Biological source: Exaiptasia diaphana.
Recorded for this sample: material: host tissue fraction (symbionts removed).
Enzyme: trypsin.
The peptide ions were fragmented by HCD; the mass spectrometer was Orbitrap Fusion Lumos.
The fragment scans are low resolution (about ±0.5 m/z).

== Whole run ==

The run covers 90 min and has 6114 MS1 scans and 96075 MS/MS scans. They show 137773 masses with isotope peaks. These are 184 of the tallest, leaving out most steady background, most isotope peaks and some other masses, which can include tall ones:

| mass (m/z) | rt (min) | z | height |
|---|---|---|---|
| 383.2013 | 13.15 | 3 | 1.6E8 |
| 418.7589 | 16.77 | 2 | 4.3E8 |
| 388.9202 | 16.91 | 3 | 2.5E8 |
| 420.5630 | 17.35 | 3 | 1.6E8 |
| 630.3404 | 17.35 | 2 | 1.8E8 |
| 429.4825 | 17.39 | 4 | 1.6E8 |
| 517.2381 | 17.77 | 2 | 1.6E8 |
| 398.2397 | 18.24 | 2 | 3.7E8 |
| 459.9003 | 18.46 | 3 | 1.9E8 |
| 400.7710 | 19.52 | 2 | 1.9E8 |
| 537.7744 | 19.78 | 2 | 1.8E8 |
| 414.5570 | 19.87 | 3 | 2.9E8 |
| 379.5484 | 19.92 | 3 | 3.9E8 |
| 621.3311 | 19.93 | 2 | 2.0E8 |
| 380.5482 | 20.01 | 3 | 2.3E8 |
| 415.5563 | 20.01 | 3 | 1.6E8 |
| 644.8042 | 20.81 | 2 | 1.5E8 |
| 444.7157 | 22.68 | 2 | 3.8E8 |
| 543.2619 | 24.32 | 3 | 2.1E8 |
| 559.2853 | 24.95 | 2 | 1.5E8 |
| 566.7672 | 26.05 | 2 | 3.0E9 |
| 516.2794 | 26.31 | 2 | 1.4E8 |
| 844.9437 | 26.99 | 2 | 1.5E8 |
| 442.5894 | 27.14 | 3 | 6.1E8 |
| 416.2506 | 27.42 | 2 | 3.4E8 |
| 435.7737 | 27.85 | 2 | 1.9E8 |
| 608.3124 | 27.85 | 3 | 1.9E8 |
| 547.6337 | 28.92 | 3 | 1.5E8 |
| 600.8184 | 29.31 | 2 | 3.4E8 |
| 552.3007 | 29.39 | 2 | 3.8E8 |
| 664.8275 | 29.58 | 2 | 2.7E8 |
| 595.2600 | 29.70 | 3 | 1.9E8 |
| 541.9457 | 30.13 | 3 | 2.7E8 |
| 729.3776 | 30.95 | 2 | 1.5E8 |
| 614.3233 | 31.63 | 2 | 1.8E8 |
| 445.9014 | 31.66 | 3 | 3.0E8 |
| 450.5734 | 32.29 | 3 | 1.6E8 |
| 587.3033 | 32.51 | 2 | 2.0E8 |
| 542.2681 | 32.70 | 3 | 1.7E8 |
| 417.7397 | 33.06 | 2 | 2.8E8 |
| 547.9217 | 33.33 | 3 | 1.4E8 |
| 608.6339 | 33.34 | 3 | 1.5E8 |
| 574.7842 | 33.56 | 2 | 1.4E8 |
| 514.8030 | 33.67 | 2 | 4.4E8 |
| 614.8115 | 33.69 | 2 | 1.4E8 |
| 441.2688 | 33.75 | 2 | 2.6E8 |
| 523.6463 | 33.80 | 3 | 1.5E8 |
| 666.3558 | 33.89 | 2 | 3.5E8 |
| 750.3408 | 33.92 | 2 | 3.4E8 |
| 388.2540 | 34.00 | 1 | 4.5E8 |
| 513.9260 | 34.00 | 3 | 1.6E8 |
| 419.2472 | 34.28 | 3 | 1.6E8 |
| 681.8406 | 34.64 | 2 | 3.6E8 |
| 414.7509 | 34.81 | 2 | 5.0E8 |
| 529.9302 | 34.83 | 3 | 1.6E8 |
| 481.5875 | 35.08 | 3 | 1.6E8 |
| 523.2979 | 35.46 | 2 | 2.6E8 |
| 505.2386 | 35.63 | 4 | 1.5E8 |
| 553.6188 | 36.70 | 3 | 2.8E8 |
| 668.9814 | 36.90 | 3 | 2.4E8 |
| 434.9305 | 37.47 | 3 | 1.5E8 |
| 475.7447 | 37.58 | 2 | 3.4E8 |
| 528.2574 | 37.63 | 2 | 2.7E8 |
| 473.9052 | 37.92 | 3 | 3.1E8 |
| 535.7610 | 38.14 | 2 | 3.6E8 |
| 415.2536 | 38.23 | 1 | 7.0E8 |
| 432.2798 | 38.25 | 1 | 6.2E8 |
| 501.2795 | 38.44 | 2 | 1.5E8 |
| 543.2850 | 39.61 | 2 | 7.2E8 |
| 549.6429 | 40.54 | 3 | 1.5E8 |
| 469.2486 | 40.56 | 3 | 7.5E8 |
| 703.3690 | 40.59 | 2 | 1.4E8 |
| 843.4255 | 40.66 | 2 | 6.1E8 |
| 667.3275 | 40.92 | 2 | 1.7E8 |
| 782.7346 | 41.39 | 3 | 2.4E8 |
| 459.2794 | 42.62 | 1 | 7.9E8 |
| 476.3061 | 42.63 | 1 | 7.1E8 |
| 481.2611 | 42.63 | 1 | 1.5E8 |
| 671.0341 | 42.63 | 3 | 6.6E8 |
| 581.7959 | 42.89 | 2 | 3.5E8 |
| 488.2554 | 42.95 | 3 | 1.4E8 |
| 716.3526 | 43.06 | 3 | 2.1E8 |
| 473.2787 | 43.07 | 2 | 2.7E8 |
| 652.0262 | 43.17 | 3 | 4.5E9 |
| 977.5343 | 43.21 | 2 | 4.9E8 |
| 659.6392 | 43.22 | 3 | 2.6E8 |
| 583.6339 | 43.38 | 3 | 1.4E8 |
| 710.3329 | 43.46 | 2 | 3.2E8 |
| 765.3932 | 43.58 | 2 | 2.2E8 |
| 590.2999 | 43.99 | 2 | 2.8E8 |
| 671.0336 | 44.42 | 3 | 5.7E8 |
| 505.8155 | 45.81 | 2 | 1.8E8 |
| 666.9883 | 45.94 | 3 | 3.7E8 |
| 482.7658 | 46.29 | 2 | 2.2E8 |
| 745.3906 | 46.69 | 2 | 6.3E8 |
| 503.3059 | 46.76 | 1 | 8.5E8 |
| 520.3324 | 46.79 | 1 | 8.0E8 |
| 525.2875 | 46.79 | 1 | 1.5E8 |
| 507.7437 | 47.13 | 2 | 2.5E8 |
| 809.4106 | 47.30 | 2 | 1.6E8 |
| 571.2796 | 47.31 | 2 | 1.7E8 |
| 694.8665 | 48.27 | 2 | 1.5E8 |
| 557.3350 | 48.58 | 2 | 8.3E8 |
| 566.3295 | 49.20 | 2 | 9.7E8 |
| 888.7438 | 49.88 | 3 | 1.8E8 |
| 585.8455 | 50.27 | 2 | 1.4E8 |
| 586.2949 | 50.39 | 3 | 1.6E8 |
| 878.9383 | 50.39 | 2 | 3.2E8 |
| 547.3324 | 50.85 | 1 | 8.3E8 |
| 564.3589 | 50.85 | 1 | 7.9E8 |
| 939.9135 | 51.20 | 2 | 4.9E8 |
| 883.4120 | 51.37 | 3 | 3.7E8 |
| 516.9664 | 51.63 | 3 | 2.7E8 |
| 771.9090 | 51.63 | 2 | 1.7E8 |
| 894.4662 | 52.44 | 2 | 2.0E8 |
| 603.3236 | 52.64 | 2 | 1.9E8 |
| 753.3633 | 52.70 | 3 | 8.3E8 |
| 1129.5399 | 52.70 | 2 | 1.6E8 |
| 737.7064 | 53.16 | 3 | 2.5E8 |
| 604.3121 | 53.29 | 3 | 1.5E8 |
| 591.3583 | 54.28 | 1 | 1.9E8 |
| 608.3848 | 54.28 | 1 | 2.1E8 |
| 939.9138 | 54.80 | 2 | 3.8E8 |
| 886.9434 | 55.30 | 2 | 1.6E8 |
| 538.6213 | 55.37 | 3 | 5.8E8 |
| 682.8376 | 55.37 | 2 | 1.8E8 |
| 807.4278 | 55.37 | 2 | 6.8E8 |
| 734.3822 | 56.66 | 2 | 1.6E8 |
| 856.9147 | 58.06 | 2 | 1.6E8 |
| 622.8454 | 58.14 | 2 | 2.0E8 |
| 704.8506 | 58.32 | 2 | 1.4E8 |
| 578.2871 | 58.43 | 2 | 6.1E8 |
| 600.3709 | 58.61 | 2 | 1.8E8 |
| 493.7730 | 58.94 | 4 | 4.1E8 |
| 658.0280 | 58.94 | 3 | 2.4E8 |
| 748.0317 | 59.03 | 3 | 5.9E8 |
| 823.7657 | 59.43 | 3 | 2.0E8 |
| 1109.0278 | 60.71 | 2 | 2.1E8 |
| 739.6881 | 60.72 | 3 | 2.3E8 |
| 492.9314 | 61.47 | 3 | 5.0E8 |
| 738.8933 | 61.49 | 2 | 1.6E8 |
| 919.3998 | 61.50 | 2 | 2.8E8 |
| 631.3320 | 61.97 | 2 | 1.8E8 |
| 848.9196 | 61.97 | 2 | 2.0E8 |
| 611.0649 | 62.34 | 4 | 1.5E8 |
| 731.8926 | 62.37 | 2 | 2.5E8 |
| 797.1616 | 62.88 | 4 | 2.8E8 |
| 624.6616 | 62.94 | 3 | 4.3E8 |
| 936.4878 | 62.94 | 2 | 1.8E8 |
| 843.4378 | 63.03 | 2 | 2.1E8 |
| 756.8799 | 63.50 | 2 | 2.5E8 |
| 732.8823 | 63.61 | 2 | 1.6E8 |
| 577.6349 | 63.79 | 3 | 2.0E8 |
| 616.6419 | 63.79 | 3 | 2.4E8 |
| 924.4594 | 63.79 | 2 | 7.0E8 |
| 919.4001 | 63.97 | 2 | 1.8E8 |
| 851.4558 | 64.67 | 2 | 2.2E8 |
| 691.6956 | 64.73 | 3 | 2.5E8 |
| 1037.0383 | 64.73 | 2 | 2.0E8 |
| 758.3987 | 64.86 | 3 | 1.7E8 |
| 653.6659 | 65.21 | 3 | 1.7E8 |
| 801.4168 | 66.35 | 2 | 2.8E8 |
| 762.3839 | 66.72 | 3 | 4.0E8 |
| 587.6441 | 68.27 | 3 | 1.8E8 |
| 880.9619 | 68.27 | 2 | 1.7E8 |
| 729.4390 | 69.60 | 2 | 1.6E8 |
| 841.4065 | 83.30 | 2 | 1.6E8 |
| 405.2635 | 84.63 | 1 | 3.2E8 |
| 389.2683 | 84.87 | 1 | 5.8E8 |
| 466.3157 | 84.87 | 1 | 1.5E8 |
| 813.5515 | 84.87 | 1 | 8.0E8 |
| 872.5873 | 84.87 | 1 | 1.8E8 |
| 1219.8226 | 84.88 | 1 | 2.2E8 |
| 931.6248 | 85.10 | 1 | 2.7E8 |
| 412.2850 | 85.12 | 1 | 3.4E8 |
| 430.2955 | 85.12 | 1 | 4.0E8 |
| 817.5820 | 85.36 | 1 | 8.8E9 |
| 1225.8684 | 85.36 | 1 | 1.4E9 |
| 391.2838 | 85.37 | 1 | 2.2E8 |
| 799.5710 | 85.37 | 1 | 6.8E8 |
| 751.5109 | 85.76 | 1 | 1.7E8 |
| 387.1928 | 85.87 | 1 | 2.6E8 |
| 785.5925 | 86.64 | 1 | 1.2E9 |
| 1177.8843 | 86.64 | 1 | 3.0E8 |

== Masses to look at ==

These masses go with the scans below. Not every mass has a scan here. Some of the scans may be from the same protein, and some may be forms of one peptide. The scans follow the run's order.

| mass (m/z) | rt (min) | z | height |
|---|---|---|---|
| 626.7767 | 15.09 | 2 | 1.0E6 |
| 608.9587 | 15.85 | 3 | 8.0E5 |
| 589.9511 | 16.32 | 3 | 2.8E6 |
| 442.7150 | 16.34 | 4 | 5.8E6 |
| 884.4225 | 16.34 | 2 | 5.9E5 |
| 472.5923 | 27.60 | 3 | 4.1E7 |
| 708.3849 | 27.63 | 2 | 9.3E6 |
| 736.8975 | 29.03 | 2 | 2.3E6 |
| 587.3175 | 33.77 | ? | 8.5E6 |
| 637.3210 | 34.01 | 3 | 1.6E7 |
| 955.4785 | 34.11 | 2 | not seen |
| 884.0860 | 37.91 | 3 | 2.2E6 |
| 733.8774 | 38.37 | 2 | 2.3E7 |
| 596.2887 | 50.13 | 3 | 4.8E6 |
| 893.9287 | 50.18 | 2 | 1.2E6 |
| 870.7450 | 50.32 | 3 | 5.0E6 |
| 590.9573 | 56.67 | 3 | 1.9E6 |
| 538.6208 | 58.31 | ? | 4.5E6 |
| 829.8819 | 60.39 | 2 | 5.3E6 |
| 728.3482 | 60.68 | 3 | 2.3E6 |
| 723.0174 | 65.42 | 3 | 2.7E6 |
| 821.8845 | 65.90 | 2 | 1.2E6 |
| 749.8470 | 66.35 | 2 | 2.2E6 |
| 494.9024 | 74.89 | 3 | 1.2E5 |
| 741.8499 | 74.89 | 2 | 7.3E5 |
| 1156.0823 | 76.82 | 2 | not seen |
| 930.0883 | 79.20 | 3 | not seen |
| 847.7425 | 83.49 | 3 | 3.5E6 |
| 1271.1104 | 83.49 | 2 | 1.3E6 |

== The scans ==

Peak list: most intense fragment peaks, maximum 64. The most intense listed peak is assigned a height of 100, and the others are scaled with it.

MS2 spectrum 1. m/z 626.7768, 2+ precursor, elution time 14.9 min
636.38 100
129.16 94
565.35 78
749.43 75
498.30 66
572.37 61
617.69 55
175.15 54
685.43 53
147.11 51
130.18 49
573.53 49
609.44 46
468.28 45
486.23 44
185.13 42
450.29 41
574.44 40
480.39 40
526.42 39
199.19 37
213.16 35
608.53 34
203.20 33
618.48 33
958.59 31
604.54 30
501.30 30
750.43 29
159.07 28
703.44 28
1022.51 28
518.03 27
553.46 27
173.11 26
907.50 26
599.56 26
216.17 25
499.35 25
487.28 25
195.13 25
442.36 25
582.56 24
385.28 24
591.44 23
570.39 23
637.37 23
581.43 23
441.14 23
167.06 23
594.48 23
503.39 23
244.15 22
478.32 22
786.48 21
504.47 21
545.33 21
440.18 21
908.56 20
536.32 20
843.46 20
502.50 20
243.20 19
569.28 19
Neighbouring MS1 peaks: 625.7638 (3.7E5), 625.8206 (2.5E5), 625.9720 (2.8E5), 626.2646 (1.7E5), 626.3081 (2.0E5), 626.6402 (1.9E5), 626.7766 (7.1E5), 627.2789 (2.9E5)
Annotation: 636.38 (y5) | 565.35 (y4) | 749.43 (y6) | 617.69 (p-H2O++) | 175.15 (y1) | 486.23 (b5-H2O) | 450.29 (y3) | 213.16 (b2-H2O) | 203.20 (a2) | 750.43 (y6 isotope) | 1022.51 (y9) | 907.50 (y8) | 385.28 (b4-H2O) | 637.37 (y5 isotope)
Best match: ETDGTLADM[Oxidation]QR
Conf.: secure
Other candidates: -
From: Uncharacterized protein (A0A913WUE9)

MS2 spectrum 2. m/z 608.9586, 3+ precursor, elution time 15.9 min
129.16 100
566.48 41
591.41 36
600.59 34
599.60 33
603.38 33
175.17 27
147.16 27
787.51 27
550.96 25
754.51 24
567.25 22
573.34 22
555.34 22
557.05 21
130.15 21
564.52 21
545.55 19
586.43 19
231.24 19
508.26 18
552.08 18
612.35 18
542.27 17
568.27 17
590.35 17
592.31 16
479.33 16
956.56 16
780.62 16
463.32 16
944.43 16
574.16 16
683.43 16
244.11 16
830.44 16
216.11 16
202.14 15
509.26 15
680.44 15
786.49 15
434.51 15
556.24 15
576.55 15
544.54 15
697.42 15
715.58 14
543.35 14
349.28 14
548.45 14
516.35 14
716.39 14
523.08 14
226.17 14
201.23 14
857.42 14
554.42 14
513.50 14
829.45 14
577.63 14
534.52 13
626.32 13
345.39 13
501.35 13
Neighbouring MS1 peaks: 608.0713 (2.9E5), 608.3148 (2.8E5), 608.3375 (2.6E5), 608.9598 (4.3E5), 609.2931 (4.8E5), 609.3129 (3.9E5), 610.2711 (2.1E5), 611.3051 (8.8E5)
Annotation: 566.48 (y14+++) | 591.41 (b10-H2O++) | 600.59 (b10++) | 603.38 (p-H2O+++) | 175.17 (y1) | 555.34 (y4) | 508.26 (b8++) | 463.32 (y8++) | 697.42 (y6) | 626.32 (y5)
Best match: KH[Carbamidomethyl]EAFETDLAAHQDR
Conf.: uncertain
Other candidates: KHEAFE[Carbamidomethyl]TDLAAHQDR, outside chance; KHEAFETD[Carbamidomethyl]LAAHQDR, outside chance; KHE[Carbamidomethyl]AFETDLAAHQDR, outside chance
From: Uncharacterized protein (A0A913WUE9), if the peptide is right

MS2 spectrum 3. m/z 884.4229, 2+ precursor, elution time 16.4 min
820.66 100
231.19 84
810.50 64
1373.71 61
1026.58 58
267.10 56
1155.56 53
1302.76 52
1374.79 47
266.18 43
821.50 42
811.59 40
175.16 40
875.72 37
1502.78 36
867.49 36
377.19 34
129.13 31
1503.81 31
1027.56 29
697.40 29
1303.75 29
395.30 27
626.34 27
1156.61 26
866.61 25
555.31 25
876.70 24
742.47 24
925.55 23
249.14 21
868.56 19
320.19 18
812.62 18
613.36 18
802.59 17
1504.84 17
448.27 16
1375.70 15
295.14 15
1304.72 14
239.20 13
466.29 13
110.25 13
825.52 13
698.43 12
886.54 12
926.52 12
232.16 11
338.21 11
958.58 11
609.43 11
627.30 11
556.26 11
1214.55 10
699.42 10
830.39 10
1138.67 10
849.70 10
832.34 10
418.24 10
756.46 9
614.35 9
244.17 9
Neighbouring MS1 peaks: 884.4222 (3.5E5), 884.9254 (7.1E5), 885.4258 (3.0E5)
Annotation: 820.66 (y14++) | 810.50 (y7) | 1373.71 (y12) | 1026.58 (y9) | 1155.56 (y10) | 1302.76 (y11) | 1374.79 (y12 isotope) | 266.18 (b2) | 811.59 (y7 isotope) | 175.16 (y1) | 875.72 (p-H2O++) | 1502.78 (y13) | 377.19 (b3-H2O) | 1503.81 (y13 isotope) | 1027.56 (y9 isotope) | 697.40 (y6) | 1303.75 (y11 isotope) | 395.30 (b3) | 626.34 (y5) | 1156.61 (y10 isotope) | 555.31 (y4) | 742.47 (b6) | 925.55 (y8) | 249.14 (b2-NH3) | 613.36 (b5) | 448.27 (b4-H2O) | 466.29 (b4) | 110.25 (imm. H) | 825.52 (b7-H2O) | 698.43 (y6 isotope) | 926.52 (y8 isotope) | 958.58 (b8) | 609.43 (y5-NH3) | 627.30 (y5 isotope) | 556.26 (y4 isotope) | 1138.67 (y10-NH3) | 418.24 (y3) | 614.35 (b5 isotope)
Best match: KHEAFETDLAAHQDR
Conf.: secure
Other candidates: -
From: Uncharacterized protein (A0A913WUE9)

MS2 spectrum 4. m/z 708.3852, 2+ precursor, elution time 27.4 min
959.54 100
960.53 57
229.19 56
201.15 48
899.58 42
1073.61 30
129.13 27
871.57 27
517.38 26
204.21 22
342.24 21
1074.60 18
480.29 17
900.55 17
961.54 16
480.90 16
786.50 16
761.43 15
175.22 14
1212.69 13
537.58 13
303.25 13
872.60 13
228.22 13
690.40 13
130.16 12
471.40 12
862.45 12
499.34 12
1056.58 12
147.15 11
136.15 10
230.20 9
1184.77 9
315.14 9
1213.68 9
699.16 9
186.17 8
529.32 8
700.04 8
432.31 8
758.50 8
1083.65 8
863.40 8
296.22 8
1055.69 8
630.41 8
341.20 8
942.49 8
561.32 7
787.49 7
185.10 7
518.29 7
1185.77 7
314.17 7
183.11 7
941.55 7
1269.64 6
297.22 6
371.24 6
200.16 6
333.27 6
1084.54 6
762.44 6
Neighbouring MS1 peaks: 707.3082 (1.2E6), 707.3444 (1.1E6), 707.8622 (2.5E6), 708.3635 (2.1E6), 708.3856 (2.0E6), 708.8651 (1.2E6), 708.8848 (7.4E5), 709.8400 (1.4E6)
Annotation: 201.15 (b2) | 899.58 (b8) | 129.13 (y1-H2O) | 871.57 (a8) | 517.38 (y5) | 204.21 (y2) | 900.55 (b8 isotope) | 786.50 (b7) | 1212.69 (b11) | 471.40 (b4) | 499.34 (y5-H2O) | 147.15 (y1) | 315.14 (b3) | 1213.68 (b11 isotope) | 186.17 (y2-H2O) | 758.50 (a7) | 1055.69 (a10) | 630.41 (y6) | 787.49 (b7 isotope) | 518.29 (y5 isotope) | 183.11 (b2-H2O) | 1269.64 (b12) | 333.27 (y3)
Best match: LSNRPAFLPSEGK
Conf.: secure
Other candidates: -
From: Uncharacterized protein (A0A913WUE9)

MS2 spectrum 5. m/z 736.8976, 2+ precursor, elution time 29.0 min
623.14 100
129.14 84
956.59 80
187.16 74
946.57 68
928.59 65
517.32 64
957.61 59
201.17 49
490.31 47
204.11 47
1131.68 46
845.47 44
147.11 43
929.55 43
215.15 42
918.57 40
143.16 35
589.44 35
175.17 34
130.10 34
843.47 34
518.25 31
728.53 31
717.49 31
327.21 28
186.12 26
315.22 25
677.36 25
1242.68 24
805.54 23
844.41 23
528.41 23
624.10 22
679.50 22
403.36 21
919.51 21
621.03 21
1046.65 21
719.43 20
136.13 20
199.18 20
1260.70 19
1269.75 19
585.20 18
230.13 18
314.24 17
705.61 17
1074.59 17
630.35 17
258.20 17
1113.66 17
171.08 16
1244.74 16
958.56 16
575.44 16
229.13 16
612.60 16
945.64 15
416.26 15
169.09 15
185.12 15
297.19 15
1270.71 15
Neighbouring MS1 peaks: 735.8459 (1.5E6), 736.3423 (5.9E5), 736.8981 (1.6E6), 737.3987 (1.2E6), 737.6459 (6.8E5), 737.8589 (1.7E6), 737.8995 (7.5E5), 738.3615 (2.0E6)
Annotation: none made
Best match: unidentified

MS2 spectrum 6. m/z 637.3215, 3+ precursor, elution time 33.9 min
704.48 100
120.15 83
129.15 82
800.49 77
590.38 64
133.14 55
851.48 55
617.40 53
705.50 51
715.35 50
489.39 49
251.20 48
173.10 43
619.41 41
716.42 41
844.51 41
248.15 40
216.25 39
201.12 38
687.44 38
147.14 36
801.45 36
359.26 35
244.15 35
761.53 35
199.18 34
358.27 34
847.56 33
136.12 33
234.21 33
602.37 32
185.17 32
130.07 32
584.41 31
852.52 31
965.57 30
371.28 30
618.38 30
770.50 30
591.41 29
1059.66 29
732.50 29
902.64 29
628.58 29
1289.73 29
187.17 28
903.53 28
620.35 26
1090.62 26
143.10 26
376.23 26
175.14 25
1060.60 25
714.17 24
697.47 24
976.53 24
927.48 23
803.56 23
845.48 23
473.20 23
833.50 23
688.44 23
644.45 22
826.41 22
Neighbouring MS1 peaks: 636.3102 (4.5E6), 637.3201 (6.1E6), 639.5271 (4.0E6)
Annotation: 704.48 (y6) | 120.15 (imm. F) | 129.15 (y1-H2O) | 590.38 (y5) | 851.48 (y7) | 715.35 (b7) | 489.39 (y4) | 251.20 (b5++) | 173.10 (a2) | 844.51 (b8) | 248.15 (y2) | 201.12 (b2) | 147.14 (y1) | 358.27 (b7++ or y3-H2O) | 602.37 (b6) | 852.52 (y7 isotope) | 965.57 (y8) | 591.41 (y5 isotope) | 1059.66 (b10) | 376.23 (y3) | 697.47 (b7-H2O) | 927.48 (b9-H2O) | 845.48 (b8 isotope) | 473.20 (b9++ or a5) | 833.50 (y7-H2O) | 826.41 (b8-H2O)
Best match: AEDKGTLETNFNTLQTK
Conf.: secure
Other candidates: -
From: Uncharacterized protein (A0A913WUE9)

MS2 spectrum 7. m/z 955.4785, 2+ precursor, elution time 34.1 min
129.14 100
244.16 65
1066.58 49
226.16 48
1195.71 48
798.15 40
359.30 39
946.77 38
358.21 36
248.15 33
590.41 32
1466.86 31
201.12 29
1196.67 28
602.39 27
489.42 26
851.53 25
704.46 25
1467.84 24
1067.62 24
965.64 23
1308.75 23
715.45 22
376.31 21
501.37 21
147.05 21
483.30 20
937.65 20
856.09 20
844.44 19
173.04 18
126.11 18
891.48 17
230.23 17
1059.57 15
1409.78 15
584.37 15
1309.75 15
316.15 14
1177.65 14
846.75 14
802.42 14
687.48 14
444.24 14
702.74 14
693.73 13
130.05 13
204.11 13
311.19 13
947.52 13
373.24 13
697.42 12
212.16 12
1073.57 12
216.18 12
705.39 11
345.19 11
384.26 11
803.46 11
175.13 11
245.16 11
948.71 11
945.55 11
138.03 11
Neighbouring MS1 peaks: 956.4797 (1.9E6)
Same neutral mass as scan 6, at another charge and at about the same time. Recurring here: scan 6's y1, y2, y3, y4, y5, y6, y7 and y8.
Annotation: 129.14 (y1-H2O) | 1066.58 (y9) | 1195.71 (y10) | 798.15 (y14++) | 359.30 (y3-NH3) | 946.77 (p-H2O++) | 248.15 (y2) | 590.41 (y5) | 1466.86 (y13) | 201.12 (b2) | 1196.67 (y10 isotope) | 602.39 (b6) | 489.42 (y4) | 851.53 (y7) | 704.46 (y6) | 1467.84 (y13 isotope) | 1067.62 (y9 isotope) | 965.64 (y8) | 1308.75 (y11) | 715.45 (b7) | 376.31 (y3) | 501.37 (b5) | 147.05 (y1) | 483.30 (b5-H2O) | 844.44 (b8) | 230.23 (y2-H2O) | 1059.57 (b10) | 1409.78 (y12) | 584.37 (b6-H2O) | 1309.75 (y11 isotope) | 316.15 (b3) | 1177.65 (y10-H2O) | 687.48 (a7 or y6-NH3) | 444.24 (b4) | 697.42 (b7-H2O) | 705.39 (y6 isotope) | 945.55 (b9)
Best match: AEDKGTLETNFNTLQTK
Conf.: secure
Other candidates: -
From: Uncharacterized protein (A0A913WUE9)

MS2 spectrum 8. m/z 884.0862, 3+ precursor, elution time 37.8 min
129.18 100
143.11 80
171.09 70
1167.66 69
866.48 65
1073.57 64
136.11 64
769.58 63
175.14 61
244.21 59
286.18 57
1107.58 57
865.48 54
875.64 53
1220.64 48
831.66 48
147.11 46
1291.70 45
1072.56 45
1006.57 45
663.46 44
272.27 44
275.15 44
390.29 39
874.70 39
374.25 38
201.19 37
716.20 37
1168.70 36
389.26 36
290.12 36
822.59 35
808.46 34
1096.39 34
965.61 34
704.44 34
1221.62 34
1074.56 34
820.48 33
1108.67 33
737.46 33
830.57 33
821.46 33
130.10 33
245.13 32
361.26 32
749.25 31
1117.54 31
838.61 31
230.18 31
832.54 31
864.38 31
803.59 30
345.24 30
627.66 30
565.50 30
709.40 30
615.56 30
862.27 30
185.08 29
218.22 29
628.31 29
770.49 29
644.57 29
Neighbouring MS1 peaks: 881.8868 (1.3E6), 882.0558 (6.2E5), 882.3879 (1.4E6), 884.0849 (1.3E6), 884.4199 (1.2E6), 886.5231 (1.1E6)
Annotation: 129.18 (y1-H2O) | 143.11 (a2) | 171.09 (b2) | 866.48 (b15++) | 1073.57 (b19++) | 136.11 (imm. Y) | 1107.58 (y11) | 1220.64 (y12) | 147.11 (y1) | 1291.70 (y13) | 1006.57 (y10) | 390.29 (y4) | 716.20 (b12++) | 704.44 (y7) | 1221.62 (y12 isotope) | 1108.67 (y11 isotope) | 218.22 (y2)
Best match: AVMTYVSSYYH[Carbamidomethyl]ALTSSQQADTAAK
Conf.: uncertain
Other candidates: -
From: Uncharacterized protein (A0A913WUE9), if the peptide is right

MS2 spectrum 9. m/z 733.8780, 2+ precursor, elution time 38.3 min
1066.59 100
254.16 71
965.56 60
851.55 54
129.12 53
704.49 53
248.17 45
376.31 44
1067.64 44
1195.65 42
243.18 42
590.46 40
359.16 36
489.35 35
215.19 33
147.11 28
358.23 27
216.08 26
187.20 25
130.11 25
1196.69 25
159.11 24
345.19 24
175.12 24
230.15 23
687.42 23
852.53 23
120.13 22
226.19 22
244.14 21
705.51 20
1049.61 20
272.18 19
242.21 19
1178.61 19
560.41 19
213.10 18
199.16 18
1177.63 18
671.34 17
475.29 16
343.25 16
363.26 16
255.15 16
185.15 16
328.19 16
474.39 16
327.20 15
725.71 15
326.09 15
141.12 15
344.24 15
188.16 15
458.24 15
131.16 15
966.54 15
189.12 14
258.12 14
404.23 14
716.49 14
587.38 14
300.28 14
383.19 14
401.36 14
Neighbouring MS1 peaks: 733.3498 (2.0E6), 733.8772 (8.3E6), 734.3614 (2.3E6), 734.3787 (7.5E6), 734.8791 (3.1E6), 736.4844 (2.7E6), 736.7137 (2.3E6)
Relative to scan 7, this peptide measures about 443.20 Da lighter. Shared peaks include that scan's y3, y4, y5, y6, y7, y8, y9 and y10. Shifted by that mass: scan 7's b6 to 159.11 (b2 here), b7 to 272.18 (b3 here), b8 to 401.36 (b4 here).
Annotation: 1066.59 (y9) | 254.16 (b3-H2O) | 965.56 (y8) | 851.55 (y7) | 129.12 (y1-H2O) | 704.49 (y6) | 248.17 (y2) | 376.31 (y3) | 1067.64 (y9 isotope) | 1195.65 (y10) | 590.46 (y5) | 489.35 (y4) | 147.11 (y1) | 358.23 (y3-H2O) | 1196.69 (y10 isotope) | 159.11 (b2) | 230.15 (y2-H2O) | 687.42 (y6-NH3) | 852.53 (y7 isotope) | 120.13 (imm. F) | 705.51 (y6 isotope) | 1049.61 (y9-NH3) | 272.18 (b3) | 1178.61 (y10-NH3) | 1177.63 (y10-H2O) | 474.39 (a5 or y8-H2O++) | 141.12 (b2-H2O) | 966.54 (y8 isotope) | 383.19 (b4-H2O) | 401.36 (b4)
Best match: GTLETNFNTLQTK
Conf.: secure
Other candidates: -
From: Uncharacterized protein (A0A913WUE9)

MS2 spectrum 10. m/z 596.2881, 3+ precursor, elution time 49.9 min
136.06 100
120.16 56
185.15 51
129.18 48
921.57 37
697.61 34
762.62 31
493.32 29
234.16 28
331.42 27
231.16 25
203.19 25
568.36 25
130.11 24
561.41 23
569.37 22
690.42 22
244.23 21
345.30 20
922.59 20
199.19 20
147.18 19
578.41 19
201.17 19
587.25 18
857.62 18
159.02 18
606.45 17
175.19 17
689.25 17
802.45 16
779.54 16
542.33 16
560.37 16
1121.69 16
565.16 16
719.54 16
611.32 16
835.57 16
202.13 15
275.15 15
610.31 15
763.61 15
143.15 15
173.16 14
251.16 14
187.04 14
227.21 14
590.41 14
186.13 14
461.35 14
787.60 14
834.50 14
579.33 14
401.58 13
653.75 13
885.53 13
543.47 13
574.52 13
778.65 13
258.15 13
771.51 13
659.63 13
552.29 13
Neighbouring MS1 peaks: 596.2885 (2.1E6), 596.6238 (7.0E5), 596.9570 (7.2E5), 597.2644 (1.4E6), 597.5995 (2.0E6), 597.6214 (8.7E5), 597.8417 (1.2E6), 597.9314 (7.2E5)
Annotation: 136.06 (imm. Y) | 129.18 (y1-H2O) | 921.57 (y8) | 697.61 (y13++) | 493.32 (y4) | 231.16 (b2) | 203.19 (a2) | 561.41 (y10++) | 922.59 (y8 isotope) | 147.18 (y1) | 606.45 (y5) | 1121.69 (y10) | 719.54 (y6) | 275.15 (y2) | 590.41 (p-H2O+++) | 461.35 (y8++) | 834.50 (y7)
Best match: DDYSNASLSDILAM[Oxidation]KK
Conf.: secure
Other candidates: -
From: Uncharacterized protein (A0A913WUE9)

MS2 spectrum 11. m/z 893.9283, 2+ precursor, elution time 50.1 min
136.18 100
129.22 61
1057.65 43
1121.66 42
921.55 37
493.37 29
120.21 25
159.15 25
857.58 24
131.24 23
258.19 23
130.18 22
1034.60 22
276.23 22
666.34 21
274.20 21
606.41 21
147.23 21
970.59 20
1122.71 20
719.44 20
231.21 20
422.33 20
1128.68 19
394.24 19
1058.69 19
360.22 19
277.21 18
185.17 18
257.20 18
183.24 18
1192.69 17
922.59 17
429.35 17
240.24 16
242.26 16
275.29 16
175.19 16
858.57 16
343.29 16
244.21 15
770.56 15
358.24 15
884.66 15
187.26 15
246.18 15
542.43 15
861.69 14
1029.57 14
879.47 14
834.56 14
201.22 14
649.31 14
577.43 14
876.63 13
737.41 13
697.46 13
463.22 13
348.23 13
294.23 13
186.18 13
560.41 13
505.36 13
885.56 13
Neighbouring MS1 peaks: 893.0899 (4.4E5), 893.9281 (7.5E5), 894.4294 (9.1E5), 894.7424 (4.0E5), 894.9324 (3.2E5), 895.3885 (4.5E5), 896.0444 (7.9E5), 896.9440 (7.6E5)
The same neutral mass as scan 10, at another charge and at about the same time. Shared peaks include that scan's y2, y4, y5, y6, y7, y8, y10 and y13++.
Annotation: 136.18 (imm. Y) | 129.22 (y1-H2O) | 1121.66 (y10) | 921.55 (y8) | 493.37 (y4) | 1034.60 (y9) | 666.34 (b6) | 606.41 (y5) | 147.23 (y1) | 1122.71 (y10 isotope) | 719.44 (y6) | 231.21 (b2) | 422.33 (y3) | 394.24 (b3) | 257.20 (y2-H2O) | 1192.69 (y11) | 922.59 (y8 isotope) | 275.29 (y2) | 834.56 (y7) | 649.31 (b6-NH3) | 697.46 (y13++) | 463.22 (b4-H2O)
Best match: DDYSNASLSDILAM[Oxidation]KK
Conf.: secure
Other candidates: -
From: Uncharacterized protein (A0A913WUE9)

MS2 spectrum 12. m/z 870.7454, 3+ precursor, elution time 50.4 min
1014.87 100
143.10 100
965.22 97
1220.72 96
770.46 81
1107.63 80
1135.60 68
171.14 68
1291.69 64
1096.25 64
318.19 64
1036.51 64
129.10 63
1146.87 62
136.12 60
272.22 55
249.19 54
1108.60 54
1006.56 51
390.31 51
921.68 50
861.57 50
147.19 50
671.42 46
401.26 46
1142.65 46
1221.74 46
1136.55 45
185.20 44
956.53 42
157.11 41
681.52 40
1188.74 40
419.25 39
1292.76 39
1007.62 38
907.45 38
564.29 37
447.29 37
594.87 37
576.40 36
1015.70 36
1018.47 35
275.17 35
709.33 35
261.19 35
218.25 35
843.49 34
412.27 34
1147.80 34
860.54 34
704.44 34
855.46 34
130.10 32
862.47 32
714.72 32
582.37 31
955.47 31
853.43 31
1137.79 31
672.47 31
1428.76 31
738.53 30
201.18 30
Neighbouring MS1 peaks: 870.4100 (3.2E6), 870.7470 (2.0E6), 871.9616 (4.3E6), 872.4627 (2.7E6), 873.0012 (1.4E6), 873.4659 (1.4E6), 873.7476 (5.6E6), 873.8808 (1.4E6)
Annotation: 1014.87 (y19++) | 143.10 (a2) | 965.22 (y18++) | 1220.72 (y12) | 1107.63 (y11) | 171.14 (b2) | 1291.69 (y13) | 1096.25 (y20++) | 318.19 (b3) | 1146.87 (y21++) | 136.12 (imm. Y) | 1108.60 (y11 isotope) | 1006.56 (y10) | 390.31 (y4) | 921.68 (y17++) | 147.19 (y1) | 401.26 (b4-H2O) | 1221.74 (y12 isotope) | 419.25 (b4) | 1292.76 (y13 isotope) | 1007.62 (y10 isotope) | 576.40 (y6) | 1018.47 (b9) | 218.25 (y2) | 704.44 (y7) | 855.46 (b8) | 582.37 (b5) | 1428.76 (y14)
Best match: AVM[Oxidation]TYVSSYYHALTSSQQADTAAK isolated at M+1
Conf.: secure
Other candidates: -
From: Uncharacterized protein (A0A913WUE9)

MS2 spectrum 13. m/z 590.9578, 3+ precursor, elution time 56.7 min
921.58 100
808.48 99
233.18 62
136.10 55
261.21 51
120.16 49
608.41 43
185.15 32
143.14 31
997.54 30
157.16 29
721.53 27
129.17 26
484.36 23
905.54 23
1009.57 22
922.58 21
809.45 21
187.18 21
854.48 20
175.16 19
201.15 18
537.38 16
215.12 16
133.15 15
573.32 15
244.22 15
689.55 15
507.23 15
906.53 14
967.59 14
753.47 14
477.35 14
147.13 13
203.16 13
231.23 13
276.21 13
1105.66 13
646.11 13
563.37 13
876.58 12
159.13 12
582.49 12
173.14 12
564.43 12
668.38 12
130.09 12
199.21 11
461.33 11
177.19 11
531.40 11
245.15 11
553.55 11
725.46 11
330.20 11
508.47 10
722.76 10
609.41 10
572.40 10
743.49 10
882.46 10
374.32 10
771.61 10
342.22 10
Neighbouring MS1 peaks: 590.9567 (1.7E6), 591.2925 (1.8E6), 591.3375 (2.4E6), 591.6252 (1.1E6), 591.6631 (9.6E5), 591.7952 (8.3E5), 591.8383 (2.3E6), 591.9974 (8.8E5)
Relative to scan 11, the neutral mass is about 15.99 Da lighter. Recurring here: scan 11's b2 and y1. Shifted by that mass, divided by the ion's charge: scan 11's y8 to 905.54, y10 to 1105.66, y13++ to 689.55.
Annotation: 136.10 (imm. Y) | 905.54 (y8) | 573.32 (y5-NH3) | 689.55 (y13++) | 906.53 (y8 isotope) | 477.35 (y4 or b9++) | 147.13 (y1) | 203.16 (a2) | 231.23 (b2) | 1105.66 (y10) | 646.11 (y12++) | 582.49 (b11-H2O++) | 553.55 (y10++) | 572.40 (y5-H2O)
Best match: DDYSNASLSDILAMKK
Conf.: probable
Other candidates: -
From: Uncharacterized protein (A0A913WUE9)

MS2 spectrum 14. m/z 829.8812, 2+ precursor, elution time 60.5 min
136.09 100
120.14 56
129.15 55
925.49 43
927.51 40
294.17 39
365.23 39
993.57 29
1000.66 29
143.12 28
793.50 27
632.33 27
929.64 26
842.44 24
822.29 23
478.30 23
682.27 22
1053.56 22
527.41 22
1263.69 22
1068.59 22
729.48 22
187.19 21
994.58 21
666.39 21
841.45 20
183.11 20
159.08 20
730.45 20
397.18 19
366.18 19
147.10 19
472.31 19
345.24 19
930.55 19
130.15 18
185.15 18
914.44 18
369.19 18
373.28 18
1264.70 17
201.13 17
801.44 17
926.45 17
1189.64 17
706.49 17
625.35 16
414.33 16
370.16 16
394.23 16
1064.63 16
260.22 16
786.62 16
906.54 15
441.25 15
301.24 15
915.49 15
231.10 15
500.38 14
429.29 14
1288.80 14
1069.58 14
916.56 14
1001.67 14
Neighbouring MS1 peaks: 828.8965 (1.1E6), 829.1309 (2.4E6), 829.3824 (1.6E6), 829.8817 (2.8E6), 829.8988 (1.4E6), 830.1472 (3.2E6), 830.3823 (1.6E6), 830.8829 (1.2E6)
Compared with scan 11, the neutral mass is about 128.09 Da lighter. Recurring here: that scan's b2, b3, b6 and y1. Shifted by that mass: that scan's y3 to 294.17 (y2 here), y4 to 365.23 (y3 here), y5 to 478.30 (y4 here), y7 to 706.49 (y6 here), y8 to 793.50 (y7 here).
Annotation: 136.09 (imm. Y) | 129.15 (y1-H2O) | 294.17 (y2) | 365.23 (y3) | 993.57 (y9) | 793.50 (y7) | 478.30 (y4) | 1068.59 (b10) | 994.58 (y9 isotope) | 666.39 (b6) | 147.10 (y1) | 706.49 (y6) | 394.23 (b3) | 1064.63 (y10) | 906.54 (y8) | 231.10 (b2) | 1069.58 (b10 isotope)
Best match: DDYSNASLSDILAM[Oxidation]K
Conf.: secure
Other candidates: -
From: Uncharacterized protein (A0A913WUE9)

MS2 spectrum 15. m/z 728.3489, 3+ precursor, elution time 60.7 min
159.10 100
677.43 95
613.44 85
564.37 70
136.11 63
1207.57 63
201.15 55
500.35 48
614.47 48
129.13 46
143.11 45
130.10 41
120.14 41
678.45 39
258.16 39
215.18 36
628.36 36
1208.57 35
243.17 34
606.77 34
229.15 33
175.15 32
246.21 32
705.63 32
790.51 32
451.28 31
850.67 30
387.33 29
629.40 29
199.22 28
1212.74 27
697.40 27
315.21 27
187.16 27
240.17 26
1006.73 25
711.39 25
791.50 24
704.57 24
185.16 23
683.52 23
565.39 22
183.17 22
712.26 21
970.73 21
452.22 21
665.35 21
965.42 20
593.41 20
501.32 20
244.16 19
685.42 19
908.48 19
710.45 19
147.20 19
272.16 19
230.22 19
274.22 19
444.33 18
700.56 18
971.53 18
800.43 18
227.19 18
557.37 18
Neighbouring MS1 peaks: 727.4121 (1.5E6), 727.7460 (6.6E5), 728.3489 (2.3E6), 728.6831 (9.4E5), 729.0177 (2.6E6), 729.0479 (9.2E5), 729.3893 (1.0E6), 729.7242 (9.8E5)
Annotation: 159.10 (imm. W) | 677.43 (y5) | 564.37 (y4) | 136.11 (imm. Y) | 1207.57 (b10) | 678.45 (y5 isotope) | 215.18 (a2) | 1208.57 (b10 isotope) | 243.17 (b2) | 175.15 (y1) | 790.51 (y6) | 451.28 (y3) | 697.40 (b11++) | 683.52 (y10-H2O++) | 565.39 (y4 isotope) | 685.42 (b6) | 800.43 (b7) | 557.37 (b5)
Best match: LENAEKDYEDWLLIEM[Oxidation]R
Conf.: secure
Other candidates: -
From: Uncharacterized protein (A0A913WUE9)

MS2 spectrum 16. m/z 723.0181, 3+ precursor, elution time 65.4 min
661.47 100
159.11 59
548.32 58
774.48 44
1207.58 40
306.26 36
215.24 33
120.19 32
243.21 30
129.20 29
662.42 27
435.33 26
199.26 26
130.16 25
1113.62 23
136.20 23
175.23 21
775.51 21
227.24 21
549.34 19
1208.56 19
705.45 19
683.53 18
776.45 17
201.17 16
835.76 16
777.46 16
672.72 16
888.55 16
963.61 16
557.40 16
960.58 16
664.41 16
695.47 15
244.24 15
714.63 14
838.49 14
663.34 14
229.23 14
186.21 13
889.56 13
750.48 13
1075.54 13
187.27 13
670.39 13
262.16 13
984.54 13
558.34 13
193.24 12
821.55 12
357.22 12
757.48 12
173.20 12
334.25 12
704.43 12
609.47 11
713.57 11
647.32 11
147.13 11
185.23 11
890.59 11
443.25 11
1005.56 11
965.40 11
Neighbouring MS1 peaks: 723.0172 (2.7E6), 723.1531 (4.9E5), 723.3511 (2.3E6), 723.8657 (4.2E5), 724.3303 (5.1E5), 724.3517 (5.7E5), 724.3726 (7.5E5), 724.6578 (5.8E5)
Compared with scan 15, the neutral mass is about 15.99 Da lighter. The peaks in common include scan 15's b2, b5, b10 and y1. Moved by the same mass: that scan's y3 to 435.33, y4 to 548.32, y5 to 661.47, y6 to 774.48.
Annotation: 661.47 (y5) | 159.11 (imm. W) | 548.32 (y4) | 774.48 (y6) | 1207.58 (b10) | 306.26 (y2) | 215.24 (a2) | 243.21 (b2) | 662.42 (y5 isotope) | 435.33 (y3) | 136.20 (imm. Y) | 175.23 (y1) | 775.51 (y6 isotope) | 549.34 (y4 isotope) | 1208.56 (b10 isotope) | 557.40 (b5) | 960.58 (y7) | 1075.54 (y8 or b9-NH3) | 357.22 (b3) | 757.48 (y6-NH3)
Best match: LENAEKDYEDWLLIEMR
Conf.: secure
Other candidates: -
From: Uncharacterized protein (A0A913WUE9)

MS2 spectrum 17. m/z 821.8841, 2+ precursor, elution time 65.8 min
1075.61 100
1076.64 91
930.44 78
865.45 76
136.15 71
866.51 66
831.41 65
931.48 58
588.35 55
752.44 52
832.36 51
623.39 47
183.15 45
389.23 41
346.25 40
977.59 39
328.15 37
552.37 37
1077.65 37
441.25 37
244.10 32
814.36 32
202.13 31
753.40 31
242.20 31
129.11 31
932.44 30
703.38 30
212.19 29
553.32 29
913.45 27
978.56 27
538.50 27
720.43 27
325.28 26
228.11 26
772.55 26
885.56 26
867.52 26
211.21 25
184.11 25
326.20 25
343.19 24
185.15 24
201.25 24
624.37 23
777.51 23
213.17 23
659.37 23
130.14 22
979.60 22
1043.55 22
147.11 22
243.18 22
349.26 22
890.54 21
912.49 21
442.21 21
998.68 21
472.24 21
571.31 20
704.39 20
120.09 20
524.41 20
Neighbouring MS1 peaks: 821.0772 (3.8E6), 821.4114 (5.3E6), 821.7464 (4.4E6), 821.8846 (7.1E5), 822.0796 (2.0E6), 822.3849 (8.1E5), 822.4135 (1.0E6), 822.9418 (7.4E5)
Relative to scan 14, this peptide measures about 15.99 Da lighter. The peaks in common include that scan's y1. Shifted by that mass: scan 14's y3 to 349.26, y7 to 777.51, y8 to 890.54, y9 to 977.59.
Annotation: 136.15 (imm. Y) | 389.23 (y7++) | 977.59 (y9) | 129.11 (y1-H2O) | 978.56 (y9 isotope) | 777.51 (y7) | 147.11 (y1) | 349.26 (y3) | 890.54 (y8)
Best match: DDYSNASLSDILAMK
Conf.: probable
Other candidates: -
From: Uncharacterized protein (A0A913WUE9)

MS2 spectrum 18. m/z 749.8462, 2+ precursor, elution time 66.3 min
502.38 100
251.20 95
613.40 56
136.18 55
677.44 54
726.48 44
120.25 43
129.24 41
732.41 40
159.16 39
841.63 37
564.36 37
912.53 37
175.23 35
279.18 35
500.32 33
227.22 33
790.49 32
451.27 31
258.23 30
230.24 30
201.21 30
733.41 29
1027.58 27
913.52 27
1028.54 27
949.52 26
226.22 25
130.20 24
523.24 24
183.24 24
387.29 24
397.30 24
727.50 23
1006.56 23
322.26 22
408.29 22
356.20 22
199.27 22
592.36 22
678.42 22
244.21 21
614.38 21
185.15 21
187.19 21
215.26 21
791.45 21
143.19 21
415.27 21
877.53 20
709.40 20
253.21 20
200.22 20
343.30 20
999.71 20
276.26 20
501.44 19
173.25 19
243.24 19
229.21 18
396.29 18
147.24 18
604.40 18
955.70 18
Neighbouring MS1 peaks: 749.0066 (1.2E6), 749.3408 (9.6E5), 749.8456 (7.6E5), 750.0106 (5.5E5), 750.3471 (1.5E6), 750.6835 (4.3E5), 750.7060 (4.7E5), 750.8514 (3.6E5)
Compared with scan 15, the neutral mass is about 684.35 Da lighter. Recurring here: that scan's y1, y3, y4, y5 and y6. Shifted by that mass: that scan's b10 to 523.24 (b4 here).
Annotation: 251.20 (a2) | 136.18 (imm. Y) | 677.44 (y5) | 159.16 (imm. W) | 564.36 (y4) | 175.23 (y1) | 279.18 (b2) | 790.49 (y6) | 451.27 (y3) | 523.24 (b4) | 322.26 (y2) | 408.29 (b3) | 678.42 (y5 isotope) | 791.45 (y6 isotope) | 709.40 (b5)
Best match: DYEDWLLIEM[Oxidation]R
Conf.: secure
Other candidates: -
From: Uncharacterized protein (A0A913WUE9)

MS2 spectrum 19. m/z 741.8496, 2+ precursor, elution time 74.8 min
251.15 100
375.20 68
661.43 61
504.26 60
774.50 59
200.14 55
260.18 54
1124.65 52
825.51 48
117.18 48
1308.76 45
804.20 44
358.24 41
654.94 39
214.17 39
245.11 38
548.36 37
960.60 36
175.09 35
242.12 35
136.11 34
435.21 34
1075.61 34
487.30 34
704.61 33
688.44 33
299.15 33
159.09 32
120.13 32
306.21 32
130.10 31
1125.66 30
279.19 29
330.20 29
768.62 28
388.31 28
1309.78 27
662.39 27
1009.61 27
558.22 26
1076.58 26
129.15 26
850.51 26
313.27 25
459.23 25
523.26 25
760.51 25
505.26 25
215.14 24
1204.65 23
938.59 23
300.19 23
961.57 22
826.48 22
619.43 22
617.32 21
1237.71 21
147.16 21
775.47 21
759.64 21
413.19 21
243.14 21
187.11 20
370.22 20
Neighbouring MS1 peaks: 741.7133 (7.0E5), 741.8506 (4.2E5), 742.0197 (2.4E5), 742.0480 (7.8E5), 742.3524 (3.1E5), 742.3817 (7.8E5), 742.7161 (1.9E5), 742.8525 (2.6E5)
Against scan 18, this peptide measures about 15.99 Da lighter. Shared peaks include that scan's b2, b4 and y1. Moved by the same mass: scan 18's y2 to 306.21, y3 to 435.21, y4 to 548.36, y5 to 661.43, y6 to 774.50.
Annotation: 251.15 (a2) | 661.43 (y5) | 774.50 (y6) | 1308.76 (b10) | 548.36 (y4) | 960.60 (y7) | 175.09 (y1) | 136.11 (imm. Y) | 435.21 (y3) | 1075.61 (y8) | 159.09 (imm. W) | 306.21 (y2) | 279.19 (b2) | 1309.78 (b10 isotope) | 662.39 (y5 isotope) | 1076.58 (y8 isotope) | 523.26 (b4) | 1204.65 (y9) | 961.57 (y7 isotope) | 775.47 (y6 isotope)
Best match: DYEDWLLIEMR
Conf.: secure
Other candidates: -
From: Uncharacterized protein (A0A913WUE9)

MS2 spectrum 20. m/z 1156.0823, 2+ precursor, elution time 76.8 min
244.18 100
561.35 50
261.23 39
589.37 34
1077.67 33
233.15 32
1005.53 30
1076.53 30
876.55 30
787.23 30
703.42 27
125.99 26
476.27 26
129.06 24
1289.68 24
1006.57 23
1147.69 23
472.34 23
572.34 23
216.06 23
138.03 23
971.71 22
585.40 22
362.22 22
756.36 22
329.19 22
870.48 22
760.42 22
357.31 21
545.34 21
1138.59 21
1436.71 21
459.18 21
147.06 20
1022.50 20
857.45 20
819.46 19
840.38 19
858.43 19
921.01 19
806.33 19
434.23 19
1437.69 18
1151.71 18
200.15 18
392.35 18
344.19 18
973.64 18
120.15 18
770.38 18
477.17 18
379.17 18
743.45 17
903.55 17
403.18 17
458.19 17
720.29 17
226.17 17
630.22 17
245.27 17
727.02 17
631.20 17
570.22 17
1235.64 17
Annotation: 244.18 (y2) | 561.35 (a5) | 261.23 (b2) | 589.37 (b5) | 233.15 (a2) | 1005.53 (y8) | 1076.53 (y9) | 876.55 (y7) | 703.42 (b6) | 476.27 (b4) | 129.06 (y1-H2O) | 1289.68 (y11) | 1006.57 (y8 isotope) | 472.34 (y4) | 572.34 (b5-NH3) | 585.40 (y5) | 362.22 (b3) | 357.31 (y3) | 1436.71 (y12) | 459.18 (b4-NH3) | 147.06 (y1) | 1022.50 (b9) | 857.45 (b8-H2O) | 1437.69 (y12 isotope) | 344.19 (b3-H2O) | 120.15 (imm. F) | 458.19 (b4-H2O) | 226.17 (y2-H2O) | 1235.64 (b11)
Best match: PYTNLNTAFNVAEQYLDIPK
Conf.: secure
Other candidates: -
From: Uncharacterized protein (A0A913WUE9)

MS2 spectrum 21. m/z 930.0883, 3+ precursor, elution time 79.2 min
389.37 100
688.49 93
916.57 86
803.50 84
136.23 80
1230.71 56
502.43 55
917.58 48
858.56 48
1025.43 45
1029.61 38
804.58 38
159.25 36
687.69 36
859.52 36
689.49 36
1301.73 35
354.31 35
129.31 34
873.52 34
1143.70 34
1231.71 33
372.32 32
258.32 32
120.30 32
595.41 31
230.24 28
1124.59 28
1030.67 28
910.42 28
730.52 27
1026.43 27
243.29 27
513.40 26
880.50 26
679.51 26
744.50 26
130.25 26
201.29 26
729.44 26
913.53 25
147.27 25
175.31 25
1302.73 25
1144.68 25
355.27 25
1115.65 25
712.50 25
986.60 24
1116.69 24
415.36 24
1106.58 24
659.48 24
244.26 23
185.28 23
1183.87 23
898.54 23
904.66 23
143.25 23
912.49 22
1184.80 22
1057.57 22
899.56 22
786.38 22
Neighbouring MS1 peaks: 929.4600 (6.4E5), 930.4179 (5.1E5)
Annotation: 389.37 (y3) | 688.49 (y5) | 916.57 (y7) | 803.50 (y6) | 136.23 (imm. Y) | 1230.71 (y10) | 502.43 (y4) | 917.58 (y7 isotope) | 1025.43 (b8) | 1029.61 (y8) | 804.58 (y6 isotope) | 159.25 (imm. W) | 687.69 (b11++) | 689.49 (y5 isotope) | 1301.73 (y11) | 1143.70 (y9) | 1231.71 (y10 isotope) | 230.24 (b2) | 1030.67 (y8 isotope) | 910.42 (b7) | 1026.43 (b8 isotope) | 513.40 (b8++) | 880.50 (b15++) | 744.50 (b12++) | 147.27 (y1) | 1302.73 (y11 isotope) | 1144.68 (y9 isotope) | 659.48 (b10++) | 898.54 (y7-H2O) | 786.38 (y6-NH3)
Best match: DNEKM[Oxidation]M[Oxidation]EDYEGLASNLLDWINQK
Conf.: secure
Other candidates: -
From: Uncharacterized protein (A0A913WUE9)

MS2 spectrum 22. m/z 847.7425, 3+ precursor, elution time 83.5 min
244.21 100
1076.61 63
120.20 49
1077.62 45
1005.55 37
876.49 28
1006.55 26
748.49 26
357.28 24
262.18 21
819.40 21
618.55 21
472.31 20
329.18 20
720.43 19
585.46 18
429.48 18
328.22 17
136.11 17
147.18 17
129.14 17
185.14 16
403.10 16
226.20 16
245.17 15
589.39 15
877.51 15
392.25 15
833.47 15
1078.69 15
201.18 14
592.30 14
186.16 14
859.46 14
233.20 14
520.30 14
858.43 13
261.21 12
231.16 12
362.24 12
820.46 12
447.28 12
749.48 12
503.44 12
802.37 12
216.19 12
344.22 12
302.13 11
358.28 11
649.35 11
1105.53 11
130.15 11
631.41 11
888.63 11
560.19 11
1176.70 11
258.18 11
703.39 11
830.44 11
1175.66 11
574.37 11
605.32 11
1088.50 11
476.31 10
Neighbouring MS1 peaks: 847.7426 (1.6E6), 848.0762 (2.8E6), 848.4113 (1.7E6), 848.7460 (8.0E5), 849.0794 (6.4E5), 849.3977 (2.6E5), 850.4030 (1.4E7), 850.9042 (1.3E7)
Against scan 20, the neutral mass is about 230.06 Da heavier. Shared peaks include that scan's y1, y2, y3, y4, y5, y7, y8 and y9. Moved by the same mass: scan 20's b3 to 592.30 (b5 here), b5 to 819.40 (b7 here).
Annotation: 244.21 (y2) | 1076.61 (y9) | 120.20 (imm. F) | 1077.62 (y9 isotope) | 1005.55 (y8) | 876.49 (y7) | 1006.55 (y8 isotope) | 748.49 (y6) | 357.28 (y3) | 819.40 (b7) | 472.31 (y4) | 585.46 (y5) | 328.22 (b3) | 136.11 (imm. Y) | 147.18 (y1) | 129.14 (y1-H2O) | 226.20 (y2-H2O) | 877.51 (y7 isotope) | 833.47 (b15++) | 592.30 (b5) | 859.46 (y7-NH3) | 231.16 (b2) | 820.46 (b7 isotope) | 749.48 (y6 isotope) | 503.44 (y8++) | 802.37 (b7-NH3) | 1105.53 (b10) | 888.63 (b16-H2O++) | 1175.66 (y10) | 1088.50 (b10-NH3)
Best match: DDPYTNLNTAFNVAEQYLDIPK
Conf.: secure
Other candidates: -
From: Uncharacterized protein (A0A913WUE9)

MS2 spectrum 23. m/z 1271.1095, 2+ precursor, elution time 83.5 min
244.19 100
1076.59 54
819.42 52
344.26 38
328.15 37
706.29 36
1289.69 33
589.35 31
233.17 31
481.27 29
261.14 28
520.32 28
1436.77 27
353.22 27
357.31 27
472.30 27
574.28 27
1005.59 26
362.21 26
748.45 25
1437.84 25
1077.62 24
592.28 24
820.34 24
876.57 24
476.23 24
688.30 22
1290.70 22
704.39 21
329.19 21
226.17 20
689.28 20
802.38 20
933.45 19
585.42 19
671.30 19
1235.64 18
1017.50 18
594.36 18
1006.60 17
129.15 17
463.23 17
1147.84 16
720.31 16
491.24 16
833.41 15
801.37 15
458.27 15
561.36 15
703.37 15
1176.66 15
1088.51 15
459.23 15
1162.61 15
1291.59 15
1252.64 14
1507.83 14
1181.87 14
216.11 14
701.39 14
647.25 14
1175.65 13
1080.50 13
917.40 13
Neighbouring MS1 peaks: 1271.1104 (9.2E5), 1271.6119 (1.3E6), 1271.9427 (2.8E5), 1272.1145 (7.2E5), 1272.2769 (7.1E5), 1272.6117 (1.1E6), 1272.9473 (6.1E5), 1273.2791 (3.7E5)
Same neutral mass as scan 22, in a different charge state and at about the same time. Shared peaks include that scan's y3, y4, y5, y6, y7, y8, y9 and y10.
Annotation: 244.19 (y2) | 1076.59 (y9) | 819.42 (b7) | 328.15 (b3) | 706.29 (b6) | 1289.69 (y11) | 1436.77 (y12) | 357.31 (y3) | 472.30 (y4) | 574.28 (b5-H2O) | 1005.59 (y8) | 748.45 (y6) | 1437.84 (y12 isotope) | 1077.62 (y9 isotope) | 592.28 (b5) | 820.34 (b7 isotope) | 876.57 (y7) | 688.30 (b6-H2O) | 1290.70 (y11 isotope) | 226.17 (y2-H2O) | 802.38 (b7-NH3) | 933.45 (b8) | 585.42 (y5) | 1235.64 (b11-NH3) | 1017.50 (b9-NH3) | 1006.60 (y8 isotope) | 129.15 (y1-H2O) | 463.23 (a4) | 491.24 (b4) | 801.37 (b7-H2O) | 1088.51 (b10-NH3) | 1252.64 (b11) | 1507.83 (y13) | 1175.65 (y10)
Best match: DDPYTNLNTAFNVAEQYLDIPK
Conf.: secure
Other candidates: -
From: Uncharacterized protein (A0A913WUE9)

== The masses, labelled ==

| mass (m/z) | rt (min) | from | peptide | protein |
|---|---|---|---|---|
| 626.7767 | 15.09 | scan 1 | ETDGTLADM[Oxidation]QR | Uncharacterized protein (A0A913WUE9) |
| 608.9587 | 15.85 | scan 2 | KH[Carbamidomethyl]EAFETDLAAHQDR (only a guess) | Uncharacterized protein (A0A913WUE9), if the peptide is right |
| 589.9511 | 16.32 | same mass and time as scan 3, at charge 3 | KHEAFETDLAAHQDR | Uncharacterized protein (A0A913WUE9) |
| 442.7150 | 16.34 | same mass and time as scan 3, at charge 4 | KHEAFETDLAAHQDR | Uncharacterized protein (A0A913WUE9) |
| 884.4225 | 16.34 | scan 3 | KHEAFETDLAAHQDR | Uncharacterized protein (A0A913WUE9) |
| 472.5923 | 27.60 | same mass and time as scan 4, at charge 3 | LSNRPAFLPSEGK | Uncharacterized protein (A0A913WUE9) |
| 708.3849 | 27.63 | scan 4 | LSNRPAFLPSEGK | Uncharacterized protein (A0A913WUE9) |
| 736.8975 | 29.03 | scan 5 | unassigned | - |
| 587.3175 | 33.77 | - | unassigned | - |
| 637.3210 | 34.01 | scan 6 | AEDKGTLETNFNTLQTK | Uncharacterized protein (A0A913WUE9) |
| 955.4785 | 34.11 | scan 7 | AEDKGTLETNFNTLQTK | Uncharacterized protein (A0A913WUE9) |
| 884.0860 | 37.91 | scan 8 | AVMTYVSSYYH[Carbamidomethyl]ALTSSQQADTAAK (uncertain) | Uncharacterized protein (A0A913WUE9), if the peptide is right |
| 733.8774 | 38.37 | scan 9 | GTLETNFNTLQTK | Uncharacterized protein (A0A913WUE9) |
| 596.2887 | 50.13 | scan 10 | DDYSNASLSDILAM[Oxidation]KK | Uncharacterized protein (A0A913WUE9) |
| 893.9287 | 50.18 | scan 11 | DDYSNASLSDILAM[Oxidation]KK | Uncharacterized protein (A0A913WUE9) |
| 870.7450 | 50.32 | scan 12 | AVM[Oxidation]TYVSSYYHALTSSQQADTAAK isolated at M+1 | Uncharacterized protein (A0A913WUE9) |
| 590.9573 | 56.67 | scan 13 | DDYSNASLSDILAMKK | Uncharacterized protein (A0A913WUE9) |
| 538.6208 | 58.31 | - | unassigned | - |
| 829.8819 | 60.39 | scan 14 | DDYSNASLSDILAM[Oxidation]K | Uncharacterized protein (A0A913WUE9) |
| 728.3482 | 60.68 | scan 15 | LENAEKDYEDWLLIEM[Oxidation]R | Uncharacterized protein (A0A913WUE9) |
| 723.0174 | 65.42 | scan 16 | LENAEKDYEDWLLIEMR | Uncharacterized protein (A0A913WUE9) |
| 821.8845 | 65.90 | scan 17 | DDYSNASLSDILAMK | Uncharacterized protein (A0A913WUE9) |
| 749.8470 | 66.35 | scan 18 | DYEDWLLIEM[Oxidation]R | Uncharacterized protein (A0A913WUE9) |
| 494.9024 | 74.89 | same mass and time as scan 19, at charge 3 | DYEDWLLIEMR | Uncharacterized protein (A0A913WUE9) |
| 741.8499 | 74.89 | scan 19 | DYEDWLLIEMR | Uncharacterized protein (A0A913WUE9) |
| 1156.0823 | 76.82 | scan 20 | PYTNLNTAFNVAEQYLDIPK | Uncharacterized protein (A0A913WUE9) |
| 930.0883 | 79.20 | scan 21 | DNEKM[Oxidation]M[Oxidation]EDYEGLASNLLDWINQK | Uncharacterized protein (A0A913WUE9) |
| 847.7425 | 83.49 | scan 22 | DDPYTNLNTAFNVAEQYLDIPK | Uncharacterized protein (A0A913WUE9) |
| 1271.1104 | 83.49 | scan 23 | DDPYTNLNTAFNVAEQYLDIPK | Uncharacterized protein (A0A913WUE9) |

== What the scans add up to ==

- Scans 1, 3, 4, 6, 7, 9, 10, 11, 12, 13, 14, 15, 16, 17, 18, 19, 20, 21, 22 and 23: 13 peptides of Uncharacterized protein (A0A913WUE9). These scans cover residues 195-216, 233-256, 267-289, 297-307, 324-340, 343-355, 367-383 and 416-446 of its 881 residues. Scans 2 and 8 may belong here too.